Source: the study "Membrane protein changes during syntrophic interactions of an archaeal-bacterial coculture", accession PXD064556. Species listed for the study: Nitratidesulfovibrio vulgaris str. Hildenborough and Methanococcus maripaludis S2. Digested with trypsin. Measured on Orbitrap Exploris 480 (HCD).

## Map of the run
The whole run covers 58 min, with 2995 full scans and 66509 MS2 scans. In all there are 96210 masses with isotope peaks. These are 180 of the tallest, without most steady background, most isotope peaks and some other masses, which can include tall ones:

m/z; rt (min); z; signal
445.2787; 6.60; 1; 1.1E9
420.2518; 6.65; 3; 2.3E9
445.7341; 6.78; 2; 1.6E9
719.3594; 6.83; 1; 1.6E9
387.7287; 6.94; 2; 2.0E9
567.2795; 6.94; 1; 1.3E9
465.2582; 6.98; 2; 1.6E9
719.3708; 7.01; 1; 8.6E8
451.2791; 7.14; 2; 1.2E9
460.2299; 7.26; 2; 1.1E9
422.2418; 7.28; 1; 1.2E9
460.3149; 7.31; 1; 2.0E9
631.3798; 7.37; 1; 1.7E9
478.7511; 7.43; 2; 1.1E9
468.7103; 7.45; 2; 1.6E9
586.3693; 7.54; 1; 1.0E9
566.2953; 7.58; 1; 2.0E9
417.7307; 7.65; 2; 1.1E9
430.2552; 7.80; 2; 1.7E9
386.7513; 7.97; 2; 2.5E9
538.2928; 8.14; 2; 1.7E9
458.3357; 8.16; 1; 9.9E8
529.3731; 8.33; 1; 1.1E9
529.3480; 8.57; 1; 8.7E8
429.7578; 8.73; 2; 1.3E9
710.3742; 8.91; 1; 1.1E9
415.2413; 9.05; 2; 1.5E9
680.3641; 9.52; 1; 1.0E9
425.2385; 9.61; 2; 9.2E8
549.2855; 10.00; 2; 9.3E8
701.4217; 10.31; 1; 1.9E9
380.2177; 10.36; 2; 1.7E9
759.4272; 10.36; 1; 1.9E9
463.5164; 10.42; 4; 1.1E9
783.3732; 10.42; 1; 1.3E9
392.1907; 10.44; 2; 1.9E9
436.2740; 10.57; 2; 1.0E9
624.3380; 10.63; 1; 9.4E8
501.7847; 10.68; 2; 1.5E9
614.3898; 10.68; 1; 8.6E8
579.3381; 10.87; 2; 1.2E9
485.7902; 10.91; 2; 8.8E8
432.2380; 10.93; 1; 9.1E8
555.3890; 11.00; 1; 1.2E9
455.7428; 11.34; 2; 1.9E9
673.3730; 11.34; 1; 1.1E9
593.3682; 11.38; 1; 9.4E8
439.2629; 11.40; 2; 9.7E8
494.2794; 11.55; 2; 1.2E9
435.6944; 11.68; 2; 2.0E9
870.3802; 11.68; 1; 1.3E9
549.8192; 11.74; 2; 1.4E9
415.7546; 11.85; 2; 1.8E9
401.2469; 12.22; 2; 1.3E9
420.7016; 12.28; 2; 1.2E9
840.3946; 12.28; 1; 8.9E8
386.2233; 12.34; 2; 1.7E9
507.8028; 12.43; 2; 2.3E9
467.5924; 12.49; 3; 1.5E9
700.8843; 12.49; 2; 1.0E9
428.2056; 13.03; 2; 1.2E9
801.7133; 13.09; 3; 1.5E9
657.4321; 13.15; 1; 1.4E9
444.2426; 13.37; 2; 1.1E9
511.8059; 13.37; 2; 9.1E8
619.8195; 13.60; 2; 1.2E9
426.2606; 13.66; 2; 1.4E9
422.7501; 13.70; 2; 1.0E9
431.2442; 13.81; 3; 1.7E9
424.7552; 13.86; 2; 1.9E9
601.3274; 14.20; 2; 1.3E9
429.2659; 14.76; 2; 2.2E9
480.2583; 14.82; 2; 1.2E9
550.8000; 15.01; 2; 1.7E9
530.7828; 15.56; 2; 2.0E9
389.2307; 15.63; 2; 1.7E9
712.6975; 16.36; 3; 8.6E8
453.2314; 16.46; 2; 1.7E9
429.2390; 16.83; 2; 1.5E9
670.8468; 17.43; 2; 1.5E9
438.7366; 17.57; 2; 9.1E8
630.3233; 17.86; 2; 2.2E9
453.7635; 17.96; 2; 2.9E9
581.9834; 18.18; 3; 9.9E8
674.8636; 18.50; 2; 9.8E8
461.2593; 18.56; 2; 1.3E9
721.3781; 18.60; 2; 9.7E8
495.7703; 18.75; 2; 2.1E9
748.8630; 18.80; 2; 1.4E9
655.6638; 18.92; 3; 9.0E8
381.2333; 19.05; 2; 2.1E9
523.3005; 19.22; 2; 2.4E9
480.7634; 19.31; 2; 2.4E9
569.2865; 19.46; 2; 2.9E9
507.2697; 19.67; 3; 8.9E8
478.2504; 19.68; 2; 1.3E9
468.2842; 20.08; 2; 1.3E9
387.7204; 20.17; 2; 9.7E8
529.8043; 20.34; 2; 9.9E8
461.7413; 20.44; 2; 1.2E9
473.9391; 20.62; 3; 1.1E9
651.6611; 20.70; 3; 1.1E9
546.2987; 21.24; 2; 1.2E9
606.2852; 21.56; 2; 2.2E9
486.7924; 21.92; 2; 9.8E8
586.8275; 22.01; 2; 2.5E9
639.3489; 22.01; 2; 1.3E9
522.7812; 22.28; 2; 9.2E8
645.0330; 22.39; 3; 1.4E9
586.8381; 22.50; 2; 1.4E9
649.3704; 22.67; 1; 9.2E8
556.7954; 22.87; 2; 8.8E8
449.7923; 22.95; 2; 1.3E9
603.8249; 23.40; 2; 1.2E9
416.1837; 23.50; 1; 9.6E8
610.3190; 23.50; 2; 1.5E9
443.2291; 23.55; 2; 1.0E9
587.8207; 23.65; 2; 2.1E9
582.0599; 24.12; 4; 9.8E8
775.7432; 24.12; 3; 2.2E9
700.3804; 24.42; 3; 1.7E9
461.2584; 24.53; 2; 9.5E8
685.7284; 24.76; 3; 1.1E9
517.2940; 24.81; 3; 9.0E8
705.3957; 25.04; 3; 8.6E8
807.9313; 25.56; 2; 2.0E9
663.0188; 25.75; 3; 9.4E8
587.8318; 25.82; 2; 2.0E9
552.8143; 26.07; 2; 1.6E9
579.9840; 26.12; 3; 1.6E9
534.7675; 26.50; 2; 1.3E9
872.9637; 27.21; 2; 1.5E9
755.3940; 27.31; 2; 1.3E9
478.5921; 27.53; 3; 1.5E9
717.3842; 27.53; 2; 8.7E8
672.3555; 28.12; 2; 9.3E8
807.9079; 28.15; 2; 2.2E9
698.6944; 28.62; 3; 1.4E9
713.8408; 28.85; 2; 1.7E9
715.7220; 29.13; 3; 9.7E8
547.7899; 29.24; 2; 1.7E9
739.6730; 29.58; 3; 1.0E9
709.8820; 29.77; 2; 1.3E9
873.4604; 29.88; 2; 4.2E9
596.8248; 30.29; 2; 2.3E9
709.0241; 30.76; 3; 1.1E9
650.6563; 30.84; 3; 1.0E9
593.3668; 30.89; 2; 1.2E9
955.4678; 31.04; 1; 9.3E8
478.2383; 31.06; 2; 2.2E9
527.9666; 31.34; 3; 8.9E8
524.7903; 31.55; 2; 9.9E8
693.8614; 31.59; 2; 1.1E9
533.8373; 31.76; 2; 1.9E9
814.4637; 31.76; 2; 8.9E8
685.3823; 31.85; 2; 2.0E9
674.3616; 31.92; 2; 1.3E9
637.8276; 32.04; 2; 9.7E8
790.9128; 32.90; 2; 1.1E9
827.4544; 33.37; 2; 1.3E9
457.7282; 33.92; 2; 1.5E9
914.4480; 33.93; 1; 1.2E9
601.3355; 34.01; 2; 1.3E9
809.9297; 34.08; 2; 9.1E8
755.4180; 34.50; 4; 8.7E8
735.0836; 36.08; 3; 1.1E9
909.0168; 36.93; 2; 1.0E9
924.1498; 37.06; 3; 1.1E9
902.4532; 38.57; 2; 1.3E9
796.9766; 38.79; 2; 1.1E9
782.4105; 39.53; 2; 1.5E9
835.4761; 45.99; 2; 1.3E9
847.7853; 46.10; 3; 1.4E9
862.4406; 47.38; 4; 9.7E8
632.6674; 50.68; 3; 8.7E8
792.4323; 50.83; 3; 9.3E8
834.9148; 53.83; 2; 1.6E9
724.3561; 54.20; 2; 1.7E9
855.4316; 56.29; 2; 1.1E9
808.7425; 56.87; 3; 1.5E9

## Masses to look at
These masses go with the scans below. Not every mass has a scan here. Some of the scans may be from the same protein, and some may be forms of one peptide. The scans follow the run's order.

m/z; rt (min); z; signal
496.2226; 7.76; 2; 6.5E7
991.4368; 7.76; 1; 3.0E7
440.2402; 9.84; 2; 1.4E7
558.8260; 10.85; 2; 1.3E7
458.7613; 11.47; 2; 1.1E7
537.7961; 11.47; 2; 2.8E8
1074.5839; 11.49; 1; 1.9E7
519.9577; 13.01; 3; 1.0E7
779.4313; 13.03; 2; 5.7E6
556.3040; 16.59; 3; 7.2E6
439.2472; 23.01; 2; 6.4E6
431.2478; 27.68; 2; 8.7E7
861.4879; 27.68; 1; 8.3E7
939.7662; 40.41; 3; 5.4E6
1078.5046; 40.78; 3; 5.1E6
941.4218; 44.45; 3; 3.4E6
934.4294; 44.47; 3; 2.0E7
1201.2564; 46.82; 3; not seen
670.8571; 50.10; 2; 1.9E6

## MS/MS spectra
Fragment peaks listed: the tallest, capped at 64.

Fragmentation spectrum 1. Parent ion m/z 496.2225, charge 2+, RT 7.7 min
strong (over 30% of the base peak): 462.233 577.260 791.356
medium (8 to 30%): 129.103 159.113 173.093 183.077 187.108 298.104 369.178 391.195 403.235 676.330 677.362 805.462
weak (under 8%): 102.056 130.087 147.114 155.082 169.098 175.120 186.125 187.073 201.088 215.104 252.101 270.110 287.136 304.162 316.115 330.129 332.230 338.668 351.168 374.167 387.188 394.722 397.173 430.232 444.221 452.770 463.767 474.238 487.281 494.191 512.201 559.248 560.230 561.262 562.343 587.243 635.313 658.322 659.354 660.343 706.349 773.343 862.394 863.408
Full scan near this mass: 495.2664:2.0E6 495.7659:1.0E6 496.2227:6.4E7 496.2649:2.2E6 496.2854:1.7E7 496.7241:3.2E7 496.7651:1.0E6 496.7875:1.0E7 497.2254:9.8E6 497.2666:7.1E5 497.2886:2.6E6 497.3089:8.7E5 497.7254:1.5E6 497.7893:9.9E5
Interpretation: EADVDASER (firm)
Fragment annotation: 102.06 [a1]; 173.09 [a2]; 175.12 [y1]; 183.08 [b2-H2O]; 187.07 [int(AD)]; 201.09 [b2]; 215.10 [int(DV)]; 287.14 [y2-NH3]; 298.10 [b3-H2O]; 304.16 [y2]; 316.12 [b3]; 330.13 [int(DVD)]; 338.67 [y6^2+]; 374.17 [y3-NH3]; 391.20 [y3]; 397.17 [b4-H2O]; 444.22 [y4-H2O]; 462.23 [y4]; 512.20 [b5-H2O]; 559.25 [y5-H2O]; 560.23 [y5-NH3]; 577.26 [y5]; 658.32 [y6-H2O]; 676.33 [y6]; 773.34 [y7-H2O]; 791.36 [y7]; 862.39 [y8]
Looks chimeric with: SVKDMVGKK/2 at m/z 496.29, with 147.11 [y1]; 187.11 [b2]; 332.23 [y3]; 430.23 [b4]; 562.34 [y5]; 660.34 [b6]; 805.46 [y7]

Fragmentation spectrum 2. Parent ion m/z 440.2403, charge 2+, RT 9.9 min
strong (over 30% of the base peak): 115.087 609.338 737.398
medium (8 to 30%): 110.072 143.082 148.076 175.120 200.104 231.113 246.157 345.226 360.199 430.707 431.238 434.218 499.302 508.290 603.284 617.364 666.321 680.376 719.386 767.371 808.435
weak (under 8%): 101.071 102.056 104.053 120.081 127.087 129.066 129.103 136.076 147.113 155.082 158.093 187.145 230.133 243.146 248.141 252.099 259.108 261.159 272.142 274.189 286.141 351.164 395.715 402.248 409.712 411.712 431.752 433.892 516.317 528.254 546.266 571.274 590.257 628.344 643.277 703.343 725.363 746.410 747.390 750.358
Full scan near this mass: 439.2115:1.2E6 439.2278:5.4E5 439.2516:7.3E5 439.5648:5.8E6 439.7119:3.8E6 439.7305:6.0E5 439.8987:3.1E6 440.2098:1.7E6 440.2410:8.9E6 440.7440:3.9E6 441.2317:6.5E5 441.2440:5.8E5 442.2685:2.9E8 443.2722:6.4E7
Interpretation: AAGATYVAR (firm)
Fragment annotation: 101.07 [int(AG-CO)]; 115.09 [a2]; 129.07 [int(AG)]; 136.08 [imm(Y)]; 143.08 [b2]; 158.09 [y1-NH3]; 175.12 [y1]; 200.10 [b3]; 246.16 [y2]; 345.23 [y3]; 360.20 [y7-H2O^2+]; 395.72 [y8-H2O^2+]; 431.24 [p-H2O^2+]; 508.29 [y4]; 609.34 [y5]; 680.38 [y6]; 719.39 [y7-H2O]; 737.40 [y7]; 808.44 [y8]
Looks chimeric with: RYNHETLEVR/3 at m/z 439.57, with 274.19 [y2]; 434.22 [b3]; 516.32 [y4]; 571.27 [b4]; 617.36 [y5]; 746.41 [y6]

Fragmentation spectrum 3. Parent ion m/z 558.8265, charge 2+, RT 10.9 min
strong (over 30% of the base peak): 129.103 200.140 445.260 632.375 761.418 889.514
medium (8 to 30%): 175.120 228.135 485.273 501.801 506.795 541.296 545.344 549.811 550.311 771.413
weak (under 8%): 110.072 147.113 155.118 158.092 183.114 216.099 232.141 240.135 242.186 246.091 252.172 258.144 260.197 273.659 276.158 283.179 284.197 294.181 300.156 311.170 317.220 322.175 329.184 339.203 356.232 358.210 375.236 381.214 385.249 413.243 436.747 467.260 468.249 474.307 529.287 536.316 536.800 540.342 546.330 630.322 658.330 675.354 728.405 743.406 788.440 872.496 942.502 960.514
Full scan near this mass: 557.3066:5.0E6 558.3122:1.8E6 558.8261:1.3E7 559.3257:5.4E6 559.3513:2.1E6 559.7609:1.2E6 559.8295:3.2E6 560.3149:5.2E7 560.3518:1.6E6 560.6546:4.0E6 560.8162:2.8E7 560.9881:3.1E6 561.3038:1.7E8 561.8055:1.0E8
Interpretation: NLKESAVTVR (firm)
Fragment annotation: 158.09 [y1-NH3]; 175.12 [y1]; 200.14 [a2]; 228.14 [b2]; 240.14 [int(KE-H2O)]; 242.19 [int(LK)]; 258.14 [int(KE)]; 322.18 [b6^2+]; 339.20 [b3-NH3]; 356.23 [b3]; 358.21 [y3-NH3]; 375.24 [y3]; 381.21 [y7^2+]; 436.75 [y8-NH3^2+]; 445.26 [y8^2+]; 467.26 [b4-H2O]; 468.25 [b4-NH3]; 474.31 [y4]; 485.27 [b4]; 501.80 [y9^2+]; 545.34 [y5]; 550.31 [p-NH3^2+]; 632.38 [y6]; 743.41 [y7-H2O]; 761.42 [y7]; 889.51 [y8]

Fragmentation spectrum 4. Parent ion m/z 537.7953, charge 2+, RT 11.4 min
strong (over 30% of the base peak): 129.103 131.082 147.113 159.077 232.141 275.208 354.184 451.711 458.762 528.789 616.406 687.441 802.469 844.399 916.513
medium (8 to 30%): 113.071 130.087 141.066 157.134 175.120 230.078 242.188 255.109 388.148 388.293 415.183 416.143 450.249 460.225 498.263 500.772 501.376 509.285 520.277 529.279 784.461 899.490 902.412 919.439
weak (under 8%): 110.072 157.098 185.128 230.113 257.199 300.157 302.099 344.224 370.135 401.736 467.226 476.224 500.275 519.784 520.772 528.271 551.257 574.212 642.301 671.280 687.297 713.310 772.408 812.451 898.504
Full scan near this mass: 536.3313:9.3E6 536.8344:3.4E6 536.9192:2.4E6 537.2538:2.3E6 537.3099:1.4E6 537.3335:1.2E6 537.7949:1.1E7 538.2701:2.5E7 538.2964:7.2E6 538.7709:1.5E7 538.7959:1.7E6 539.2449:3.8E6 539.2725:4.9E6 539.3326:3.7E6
Interpretation: GTNDADLLKK (firm)
Fragment annotation: 129.10 [y1-H2O]; 130.09 [y1-NH3]; 131.08 [a2]; 141.07 [b2-H2O]; 147.11 [y1]; 159.08 [b2]; 230.08 [int(ND)]; 242.19 [int(LK)]; 255.11 [b3-H2O]; 257.20 [y2-H2O]; 275.21 [y2]; 300.16 [int(ADL)]; 302.10 [int(DAD)]; 344.22 [y6^2+]; 370.14 [b4-H2O]; 388.15 [b4]; 388.29 [y3]; 401.74 [y7^2+]; 415.18 [int(DADL)]; 416.14 [int(NDAD)]; 450.25 [y8-NH3^2+]; 458.76 [y8^2+]; 500.28 [y9-H2O^2+]; 500.77 [y9-NH3^2+]; 501.38 [y4]; 509.29 [y9^2+]; 528.79 [p-H2O^2+]; 529.28 [p-NH3^2+]; 574.21 [b6]; 616.41 [y5]; 687.30 [b7]; 687.44 [y6]; 784.46 [y7-H2O]; 802.47 [y7]; 898.50 [y8-H2O]; 899.49 [y8-NH3]; 916.51 [y8]

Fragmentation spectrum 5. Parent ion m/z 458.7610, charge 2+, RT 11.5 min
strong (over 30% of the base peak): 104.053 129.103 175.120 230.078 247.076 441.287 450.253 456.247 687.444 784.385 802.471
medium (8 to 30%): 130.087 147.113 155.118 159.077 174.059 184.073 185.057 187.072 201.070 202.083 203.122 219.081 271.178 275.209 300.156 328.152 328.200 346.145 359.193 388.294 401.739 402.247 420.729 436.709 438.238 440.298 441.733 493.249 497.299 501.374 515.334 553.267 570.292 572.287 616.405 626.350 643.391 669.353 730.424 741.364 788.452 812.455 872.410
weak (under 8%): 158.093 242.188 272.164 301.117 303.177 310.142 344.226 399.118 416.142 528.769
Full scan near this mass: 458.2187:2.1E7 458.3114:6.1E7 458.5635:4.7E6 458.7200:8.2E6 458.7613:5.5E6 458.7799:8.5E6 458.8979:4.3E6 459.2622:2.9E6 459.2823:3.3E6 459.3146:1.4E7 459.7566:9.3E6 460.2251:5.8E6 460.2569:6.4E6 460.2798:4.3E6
Compared with scan 4, this peptide measures about 158.07 Da lighter. The two peak together, so the shorter may have broken off the longer in the ion source. Recurring here: scan 4's y2, y3, y4, y5, y6, y6^2+, y7 and y7^2+. Shifted by that mass: scan 4's b4 to 230.08 (b2 here), b6 to 416.14 (b4 here).
Interpretation: NDADLLKK (firm)
Fragment annotation: 129.10 [y1-H2O]; 130.09 [y1-NH3]; 147.11 [y1]; 202.08 [a2]; 230.08 [b2]; 275.21 [y2]; 300.16 [int(ADL)]; 301.12 [b3]; 344.23 [y6^2+]; 388.29 [y3]; 399.12 [b4-NH3]; 401.74 [y7^2+]; 416.14 [b4]; 501.37 [y4]; 616.41 [y5]; 687.44 [y6]; 802.47 [y7]

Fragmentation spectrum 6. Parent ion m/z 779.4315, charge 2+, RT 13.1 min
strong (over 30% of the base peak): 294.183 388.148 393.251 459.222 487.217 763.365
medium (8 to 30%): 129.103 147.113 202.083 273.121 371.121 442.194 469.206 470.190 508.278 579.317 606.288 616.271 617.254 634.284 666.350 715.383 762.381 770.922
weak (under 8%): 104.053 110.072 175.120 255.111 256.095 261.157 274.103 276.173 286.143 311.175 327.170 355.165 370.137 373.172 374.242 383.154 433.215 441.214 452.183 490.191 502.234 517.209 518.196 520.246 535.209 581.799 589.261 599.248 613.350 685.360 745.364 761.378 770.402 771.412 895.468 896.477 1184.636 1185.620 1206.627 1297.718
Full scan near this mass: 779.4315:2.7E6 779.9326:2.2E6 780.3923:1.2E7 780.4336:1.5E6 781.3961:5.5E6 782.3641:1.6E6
Interpretation: KAENLEKEELLNK (good)
Fragment annotation: 129.10 [y1-H2O]; 147.11 [y1]; 261.16 [y2]; 311.18 [b3-H2O]; 374.24 [y3]; 685.36 [b6]; 715.38 [y12^2+]; 770.92 [p-NH3^2+]; 1184.64 [b10]; 1297.72 [b11]

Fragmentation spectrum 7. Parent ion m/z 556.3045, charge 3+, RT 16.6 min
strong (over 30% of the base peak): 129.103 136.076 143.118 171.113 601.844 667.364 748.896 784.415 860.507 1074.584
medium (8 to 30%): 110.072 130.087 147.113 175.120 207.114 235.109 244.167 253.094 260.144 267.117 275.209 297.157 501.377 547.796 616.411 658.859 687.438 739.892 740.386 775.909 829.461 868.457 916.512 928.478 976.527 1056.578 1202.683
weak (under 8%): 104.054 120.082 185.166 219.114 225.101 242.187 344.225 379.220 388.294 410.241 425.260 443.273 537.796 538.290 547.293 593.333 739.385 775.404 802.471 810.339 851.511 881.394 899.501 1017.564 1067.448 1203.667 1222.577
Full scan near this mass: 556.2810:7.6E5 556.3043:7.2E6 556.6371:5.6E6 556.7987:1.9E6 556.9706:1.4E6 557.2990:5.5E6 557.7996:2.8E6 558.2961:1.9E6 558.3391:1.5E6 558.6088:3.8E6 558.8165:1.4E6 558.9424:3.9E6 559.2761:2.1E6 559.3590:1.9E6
Against scan 4, this peptide measures about 592.32 Da heavier. The peaks in common include that scan's y2, y3, y4, y5, y6, y6^2+, y7 and y8.
Interpretation: VAYMKGTNDADLLKK (firm)
Fragment annotation: 104.05 [imm(M)]; 129.10 [y1-H2O]; 130.09 [y1-NH3]; 136.08 [imm(Y)]; 143.12 [a2]; 147.11 [y1]; 171.11 [b2]; 207.11 [int(AY-CO)]; 235.11 [int(AY)]; 242.19 [int(LK)]; 260.14 [int(MK)]; 275.21 [y2]; 297.16 [b5^2+]; 344.23 [y6^2+]; 388.29 [y3]; 501.38 [y4]; 537.80 [y10^2+]; 593.33 [y11-NH3^2+]; 601.84 [y11^2+]; 616.41 [y5]; 667.36 [y12^2+]; 687.44 [y6]; 739.89 [y13-H2O^2+]; 740.39 [y13-NH3^2+]; 748.90 [y13^2+]; 775.40 [y14-H2O^2+]; 775.91 [y14-NH3^2+]; 784.42 [y14^2+]; 802.47 [y7]; 916.51 [y8]; 1017.56 [y9]; 1056.58 [y10-H2O]; 1074.58 [y10]; 1202.68 [y11]

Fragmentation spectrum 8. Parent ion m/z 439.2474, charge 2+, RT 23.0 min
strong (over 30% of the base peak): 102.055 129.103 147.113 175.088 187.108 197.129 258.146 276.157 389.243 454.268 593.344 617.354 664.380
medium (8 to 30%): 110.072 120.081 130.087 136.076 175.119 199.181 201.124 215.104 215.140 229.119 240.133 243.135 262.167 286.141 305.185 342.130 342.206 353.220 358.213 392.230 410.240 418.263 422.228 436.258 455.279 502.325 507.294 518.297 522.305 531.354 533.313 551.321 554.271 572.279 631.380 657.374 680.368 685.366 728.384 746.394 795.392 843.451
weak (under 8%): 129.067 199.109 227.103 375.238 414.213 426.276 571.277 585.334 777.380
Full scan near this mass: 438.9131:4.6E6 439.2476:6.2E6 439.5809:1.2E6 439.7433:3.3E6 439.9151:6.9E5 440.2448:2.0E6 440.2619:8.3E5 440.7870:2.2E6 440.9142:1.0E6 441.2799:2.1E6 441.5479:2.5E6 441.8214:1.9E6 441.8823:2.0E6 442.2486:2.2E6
Interpretation: SGW(ox)LLSAK (tentative); alternatively MKDILEK at M+1 (speculative)
Another sequence also explains some of the peaks.
Fragment annotation under the best match: 129.10 [y1-H2O]; 130.09 [y1-NH3]; 147.11 [y1]; 201.12 [y2-NH3]; 305.19 [y3]; 358.21 [y6-H2O^2+]; 418.26 [y4]; 531.35 [y5]

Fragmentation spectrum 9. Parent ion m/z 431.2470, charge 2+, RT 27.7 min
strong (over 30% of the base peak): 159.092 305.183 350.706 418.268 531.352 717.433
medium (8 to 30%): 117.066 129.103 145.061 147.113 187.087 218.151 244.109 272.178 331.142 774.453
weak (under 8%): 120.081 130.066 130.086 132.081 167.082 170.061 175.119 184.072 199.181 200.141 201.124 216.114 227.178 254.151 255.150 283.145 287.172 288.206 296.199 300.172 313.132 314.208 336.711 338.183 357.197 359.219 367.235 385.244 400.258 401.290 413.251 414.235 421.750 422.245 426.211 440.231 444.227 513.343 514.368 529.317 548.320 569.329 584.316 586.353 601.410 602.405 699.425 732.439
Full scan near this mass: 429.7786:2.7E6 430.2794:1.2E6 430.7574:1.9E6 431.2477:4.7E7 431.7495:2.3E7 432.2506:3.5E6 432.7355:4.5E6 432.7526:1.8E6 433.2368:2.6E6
Interpretation: SGWLLSAK (firm)
Fragment annotation: 117.07 [a2]; 129.10 [y1-H2O]; 130.09 [y1-NH3]; 145.06 [b2]; 147.11 [y1]; 159.09 [imm(W)]; 199.18 [int(LL-CO)]; 200.14 [y2-H2O]; 201.12 [y2-NH3]; 216.11 [int(GW-CO)]; 218.15 [y2]; 227.18 [int(LL)]; 244.11 [int(GW)]; 272.18 [int(WL-CO)]; 287.17 [y3-H2O]; 296.20 [int(LLS-H2O)]; 300.17 [int(WL)]; 305.18 [y3]; 313.13 [b3-H2O]; 314.21 [int(LLS)]; 331.14 [b3]; 350.71 [y6-NH3^2+]; 357.20 [int(GWL)]; 359.22 [y6^2+]; 385.24 [int(LLSA)]; 400.26 [y4-H2O]; 418.27 [y4]; 422.25 [p-H2O^2+]; 426.21 [b4-H2O]; 444.23 [b4]; 513.34 [y5-H2O]; 531.35 [y5]; 699.43 [y6-H2O]; 717.43 [y6]; 774.45 [y7]

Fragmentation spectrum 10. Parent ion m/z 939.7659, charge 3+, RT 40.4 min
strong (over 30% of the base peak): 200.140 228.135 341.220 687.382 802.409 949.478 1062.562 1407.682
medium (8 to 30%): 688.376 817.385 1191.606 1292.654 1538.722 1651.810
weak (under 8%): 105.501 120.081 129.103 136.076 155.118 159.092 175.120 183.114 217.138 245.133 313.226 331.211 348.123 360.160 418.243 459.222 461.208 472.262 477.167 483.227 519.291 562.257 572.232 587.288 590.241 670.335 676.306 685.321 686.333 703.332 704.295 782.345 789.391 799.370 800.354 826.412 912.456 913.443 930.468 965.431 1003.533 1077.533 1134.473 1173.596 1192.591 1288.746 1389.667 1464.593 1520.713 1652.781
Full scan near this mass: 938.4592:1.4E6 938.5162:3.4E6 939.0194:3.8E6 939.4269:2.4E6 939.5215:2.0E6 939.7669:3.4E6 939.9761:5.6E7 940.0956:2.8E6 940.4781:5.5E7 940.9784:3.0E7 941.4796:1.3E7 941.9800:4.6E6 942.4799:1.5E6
Interpretation: LGMVTP(ox)GLFAWYGSGEDDDINNGSER at M+1 (speculative); alternatively LGM(ox)VTPGLFAWYGSGEDDDINNGSER at M+1 (speculative)
The peaks do not settle the modification site.
Fragment annotation under the best match: 120.08 [imm(F)]; 136.08 [imm(Y)]; 159.09 [imm(W)]; 175.12 [y1]; 562.26 [y5]; 676.31 [y6]; 704.30 [y13^2+]; 789.39 [y7]; 1003.53 [b10]; 1134.47 [y10]; 1464.59 [y14]

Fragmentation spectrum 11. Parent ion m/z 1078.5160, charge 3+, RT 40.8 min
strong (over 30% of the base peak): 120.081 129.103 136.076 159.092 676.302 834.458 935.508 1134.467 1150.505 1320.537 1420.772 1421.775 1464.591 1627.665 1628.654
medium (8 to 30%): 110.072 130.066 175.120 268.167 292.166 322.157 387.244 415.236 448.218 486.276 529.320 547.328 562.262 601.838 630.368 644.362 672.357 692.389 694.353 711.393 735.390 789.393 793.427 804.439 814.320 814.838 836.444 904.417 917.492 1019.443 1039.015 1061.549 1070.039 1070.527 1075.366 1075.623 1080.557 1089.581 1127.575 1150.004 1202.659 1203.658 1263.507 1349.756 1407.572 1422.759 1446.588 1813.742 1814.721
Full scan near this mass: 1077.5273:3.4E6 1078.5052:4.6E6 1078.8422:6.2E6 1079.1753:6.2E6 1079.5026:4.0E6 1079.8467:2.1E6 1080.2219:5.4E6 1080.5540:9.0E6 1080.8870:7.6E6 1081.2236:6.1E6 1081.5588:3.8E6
Interpretation: AAYKLGMVTPGLFAWYGSGEDDDINNGSER (good)
Fragment annotation: 120.08 [imm(F)]; 136.08 [imm(Y)]; 159.09 [imm(W)]; 175.12 [y1]; 268.17 [int(PGL)]; 292.17 [int(YK)]; 415.24 [int(PGLF)]; 448.22 [y4]; 486.28 [int(PGLFA)]; 529.32 [b5-H2O]; 547.33 [b5]; 562.26 [y5]; 601.84 [b12^2+]; 672.36 [int(PGLFAW)]; 676.30 [y6]; 735.39 [b7]; 789.39 [y7]; 834.46 [b8]; 904.42 [y8]; 917.49 [b9-H2O]; 935.51 [b9]; 1019.44 [y9]; 1089.58 [b11]; 1134.47 [y10]; 1150.00 [y21^2+]; 1150.51 [y21^2+ M+1]; 1202.66 [b12]; 1203.66 [b12 M+1]; 1263.51 [y11]; 1320.54 [y12]; 1407.57 [y13]; 1420.77 [b14]; 1421.78 [b14 M+1]; 1446.59 [y14-H2O]; 1464.59 [y14]; 1627.67 [y15]; 1628.65 [y15 M+1]; 1813.74 [y16]

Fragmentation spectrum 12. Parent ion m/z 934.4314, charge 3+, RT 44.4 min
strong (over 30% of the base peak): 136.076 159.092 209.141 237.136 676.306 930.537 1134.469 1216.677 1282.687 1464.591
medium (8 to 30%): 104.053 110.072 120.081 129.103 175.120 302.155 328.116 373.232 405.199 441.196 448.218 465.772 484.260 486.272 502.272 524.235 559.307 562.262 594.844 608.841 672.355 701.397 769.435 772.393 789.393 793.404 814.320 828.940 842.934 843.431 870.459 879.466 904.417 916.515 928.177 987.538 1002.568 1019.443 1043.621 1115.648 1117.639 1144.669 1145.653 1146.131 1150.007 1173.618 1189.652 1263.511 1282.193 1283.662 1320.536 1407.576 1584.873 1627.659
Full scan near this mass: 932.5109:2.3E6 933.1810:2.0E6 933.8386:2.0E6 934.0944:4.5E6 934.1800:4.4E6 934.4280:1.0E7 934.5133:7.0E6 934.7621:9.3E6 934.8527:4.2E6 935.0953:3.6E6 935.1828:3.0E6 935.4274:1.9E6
Interpretation: LGMVTPGLFAWYGSGEDDDINNGSER at M+1 (firm)
Fragment annotation: 104.05 [imm(M)]; 120.08 [imm(F)]; 136.08 [imm(Y)]; 159.09 [imm(W)]; 175.12 [y1]; 302.16 [b3]; 448.22 [y4]; 484.26 [b5-H2O]; 486.27 [int(PGLFA)]; 502.27 [b5]; 562.26 [y5]; 672.36 [int(PGLFAW)]; 676.31 [y6]; 769.44 [b8]; 789.39 [y7]; 904.42 [y8]; 987.54 [b10]; 1019.44 [y9]; 1134.47 [y10]; 1150.01 [y21^2+]; 1173.62 [b11]; 1263.51 [y11]; 1320.54 [y12]; 1407.58 [y13]; 1464.59 [y14]; 1627.66 [y15]

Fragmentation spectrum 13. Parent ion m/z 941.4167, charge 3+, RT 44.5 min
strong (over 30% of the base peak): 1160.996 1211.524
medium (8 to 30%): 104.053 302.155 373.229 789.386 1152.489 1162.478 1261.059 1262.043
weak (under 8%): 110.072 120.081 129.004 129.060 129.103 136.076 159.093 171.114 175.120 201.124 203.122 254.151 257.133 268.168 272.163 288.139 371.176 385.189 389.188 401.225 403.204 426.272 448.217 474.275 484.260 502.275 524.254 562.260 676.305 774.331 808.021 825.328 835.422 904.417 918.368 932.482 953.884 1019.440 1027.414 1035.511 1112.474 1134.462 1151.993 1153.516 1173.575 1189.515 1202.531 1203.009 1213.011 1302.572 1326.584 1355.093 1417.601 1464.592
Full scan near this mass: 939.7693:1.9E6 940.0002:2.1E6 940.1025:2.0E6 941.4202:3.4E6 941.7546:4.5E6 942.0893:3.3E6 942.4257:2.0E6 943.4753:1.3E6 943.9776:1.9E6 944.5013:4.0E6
Compared with scan 11, the neutral mass is about 411.30 Da lighter. Shared peaks include that scan's y1, y4, y5, y6, y7, y8, y9 and y10.
Interpretation: LGMVTPGLFAWYGSGEDDDINNGSER with a sodium ion in place of a proton (+21.982 Da); the site is not settled (good)
Fragment annotation: 104.05 [imm(M)]; 120.08 [imm(F)]; 136.08 [imm(Y)]; 159.09 [imm(W)]; 171.11 [b2]; 175.12 [y1]; 201.12 [int(VT)]; 268.17 [int(PGL)]; 288.14 [int(GMV)]; 302.16 [b3]; 373.23 [a4]; 389.19 [int(GMVT)]; 401.23 [b4]; 448.22 [y4]; 474.28 [a5]; 484.26 [b5-H2O]; 502.28 [b5]; 562.26 [y5]; 676.31 [y6]; 789.39 [y7]; 825.33 [y15^2+]; 904.42 [y8]; 918.37 [y16^2+]; 953.88 [y17^2+]; 1019.44 [y9]; 1027.41 [y18^2+]; 1112.47 [y20^2+]; 1134.46 [y10]; 1151.99 [y21-H2O^2+]; 1152.49 [y21-NH3^2+]; 1161.00 [y21^2+]; 1202.53 [y22-H2O^2+]; 1203.01 [y22-NH3^2+]; 1211.52 [y22^2+]; 1261.06 [y23^2+]; 1326.58 [y24^2+]; 1355.09 [y25^2+]

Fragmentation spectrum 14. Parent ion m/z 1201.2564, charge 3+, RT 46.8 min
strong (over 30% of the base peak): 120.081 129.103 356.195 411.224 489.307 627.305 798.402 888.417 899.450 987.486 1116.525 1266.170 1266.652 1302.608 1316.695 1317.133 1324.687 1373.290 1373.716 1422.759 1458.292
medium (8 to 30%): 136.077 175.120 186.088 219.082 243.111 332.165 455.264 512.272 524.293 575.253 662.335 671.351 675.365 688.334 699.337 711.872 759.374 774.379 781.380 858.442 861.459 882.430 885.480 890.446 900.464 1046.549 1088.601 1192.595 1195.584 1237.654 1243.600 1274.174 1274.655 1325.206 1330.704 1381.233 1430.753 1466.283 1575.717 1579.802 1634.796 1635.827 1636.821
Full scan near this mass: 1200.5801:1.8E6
Interpretation: NAGLVDEVTPAQGAVFLTNEDSAWEVNFDTTYK (good)
Fragment annotation: 120.08 [imm(F)]; 129.10 [y1-H2O]; 136.08 [imm(Y)]; 186.09 [b2]; 243.11 [b3]; 356.20 [b4]; 411.22 [y3]; 455.26 [b5]; 512.27 [y4]; 627.31 [y5]; 699.34 [b7]; 774.38 [y6]; 781.38 [b8-NH3]; 798.40 [b8]; 882.43 [b9-NH3]; 888.42 [y7]; 899.45 [b9]; 987.49 [y8]; 1116.53 [y9]; 1195.58 [b12]; 1302.61 [y10]; 1575.72 [y13]
Looks chimeric with: AM(ox)LQDIAVLTGGQVVSEDMGIKLENISVADLGTAK/3 at m/z 1201.65, with 219.08 [b2]; 332.17 [b3]; 489.31 [y5]; 575.25 [b5]; 688.33 [b6]; 759.37 [b7]; 858.44 [b8]; 1088.60 [y11]

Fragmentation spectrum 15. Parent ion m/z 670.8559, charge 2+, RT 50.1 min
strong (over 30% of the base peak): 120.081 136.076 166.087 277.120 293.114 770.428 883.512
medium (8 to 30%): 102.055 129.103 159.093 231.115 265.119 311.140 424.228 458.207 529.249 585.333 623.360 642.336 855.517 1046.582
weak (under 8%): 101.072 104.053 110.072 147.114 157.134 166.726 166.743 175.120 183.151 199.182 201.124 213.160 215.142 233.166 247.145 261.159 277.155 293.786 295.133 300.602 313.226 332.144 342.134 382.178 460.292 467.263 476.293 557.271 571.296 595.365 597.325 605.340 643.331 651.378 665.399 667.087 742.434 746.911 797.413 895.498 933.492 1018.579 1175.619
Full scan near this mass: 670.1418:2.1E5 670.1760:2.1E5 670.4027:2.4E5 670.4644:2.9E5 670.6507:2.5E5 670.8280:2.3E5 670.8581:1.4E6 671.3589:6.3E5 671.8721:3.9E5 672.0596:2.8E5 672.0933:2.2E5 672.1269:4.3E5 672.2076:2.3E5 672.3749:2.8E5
Interpretation: KLAFYFIYEF (firm)
Fragment annotation: 102.06 [imm(E)]; 120.08 [imm(F)]; 136.08 [imm(Y)]; 166.09 [y1]; 233.17 [int(FI-CO)]; 261.16 [int(FI)]; 265.12 [int(YE-CO)]; 277.12 [y2-H2O]; 277.16 [int(IY)]; 293.11 [int(YE)]; 295.13 [y2]; 311.14 [int(FY)]; 313.23 [b3]; 382.18 [int(AFY)]; 424.23 [int(YFI)]; 458.21 [int(FYF)]; 460.29 [b4]; 529.25 [int(AFYF)]; 571.30 [int(FYFI)]; 595.37 [a5]; 623.36 [b5]; 742.43 [a6]; 770.43 [b6]; 855.52 [a7]; 883.51 [b7]; 1018.58 [a8]; 1046.58 [b8]; 1175.62 [b9]

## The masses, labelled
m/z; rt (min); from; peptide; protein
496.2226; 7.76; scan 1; EADVDASER; Outer membrane porin (Q72DY2)
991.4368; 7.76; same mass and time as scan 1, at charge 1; EADVDASER; Outer membrane porin (Q72DY2)
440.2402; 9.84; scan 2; AAGATYVAR; korB
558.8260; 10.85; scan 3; NLKESAVTVR; korB
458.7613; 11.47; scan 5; NDADLLKK; Outer membrane porin (Q72DY2)
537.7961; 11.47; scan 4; GTNDADLLKK; Outer membrane porin (Q72DY2)
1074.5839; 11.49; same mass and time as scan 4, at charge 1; GTNDADLLKK; Outer membrane porin (Q72DY2)
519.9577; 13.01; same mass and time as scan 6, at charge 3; KAENLEKEELLNK; korB
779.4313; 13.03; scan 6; KAENLEKEELLNK; korB
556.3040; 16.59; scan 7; VAYMKGTNDADLLKK; Outer membrane porin (Q72DY2)
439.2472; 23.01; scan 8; SGW(ox)LLSAK (only a guess); Outer membrane porin (Q72DY2), if the peptide is right
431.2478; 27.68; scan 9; SGWLLSAK; Outer membrane porin (Q72DY2)
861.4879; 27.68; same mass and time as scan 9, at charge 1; SGWLLSAK; Outer membrane porin (Q72DY2)
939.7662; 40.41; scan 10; LGMVTP(ox)GLFAWYGSGEDDDINNGSER at M+1 (only a guess); Outer membrane porin (Q72DY2), if the peptide is right
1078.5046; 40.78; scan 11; AAYKLGMVTPGLFAWYGSGEDDDINNGSER; Outer membrane porin (Q72DY2)
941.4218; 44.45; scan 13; LGMVTPGLFAWYGSGEDDDINNGSER and a sodium ion in place of a proton (+21.982 Da), position not fixed by the fragments; Outer membrane porin (Q72DY2)
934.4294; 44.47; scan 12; LGMVTPGLFAWYGSGEDDDINNGSER at M+1; Outer membrane porin (Q72DY2)
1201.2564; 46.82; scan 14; NAGLVDEVTPAQGAVFLTNEDSAWEVNFDTTYK; Outer membrane porin (Q72DY2)
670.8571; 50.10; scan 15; KLAFYFIYEF; Outer membrane porin (Q72DY2)

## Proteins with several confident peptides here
- Scans 1, 4, 5, 7, 9, 11, 12, 13, 14 and 15: 9 peptides of Outer membrane porin (DVU_0797, Q72DY2, Nitratidesulfovibrio vulgaris). These scans cover residues 283-329, 385-432 and 467-476 of its 476 residues. Scans 8 and 10 may belong here too.
- Scans 2, 3 and 6: 3 peptides of 2-oxoglutarate oxidoreductase beta subunit (korB, Q6LXN3, Methanococcus maripaludis). These scans cover residues 162-170 and 220-242 of its 265 residues.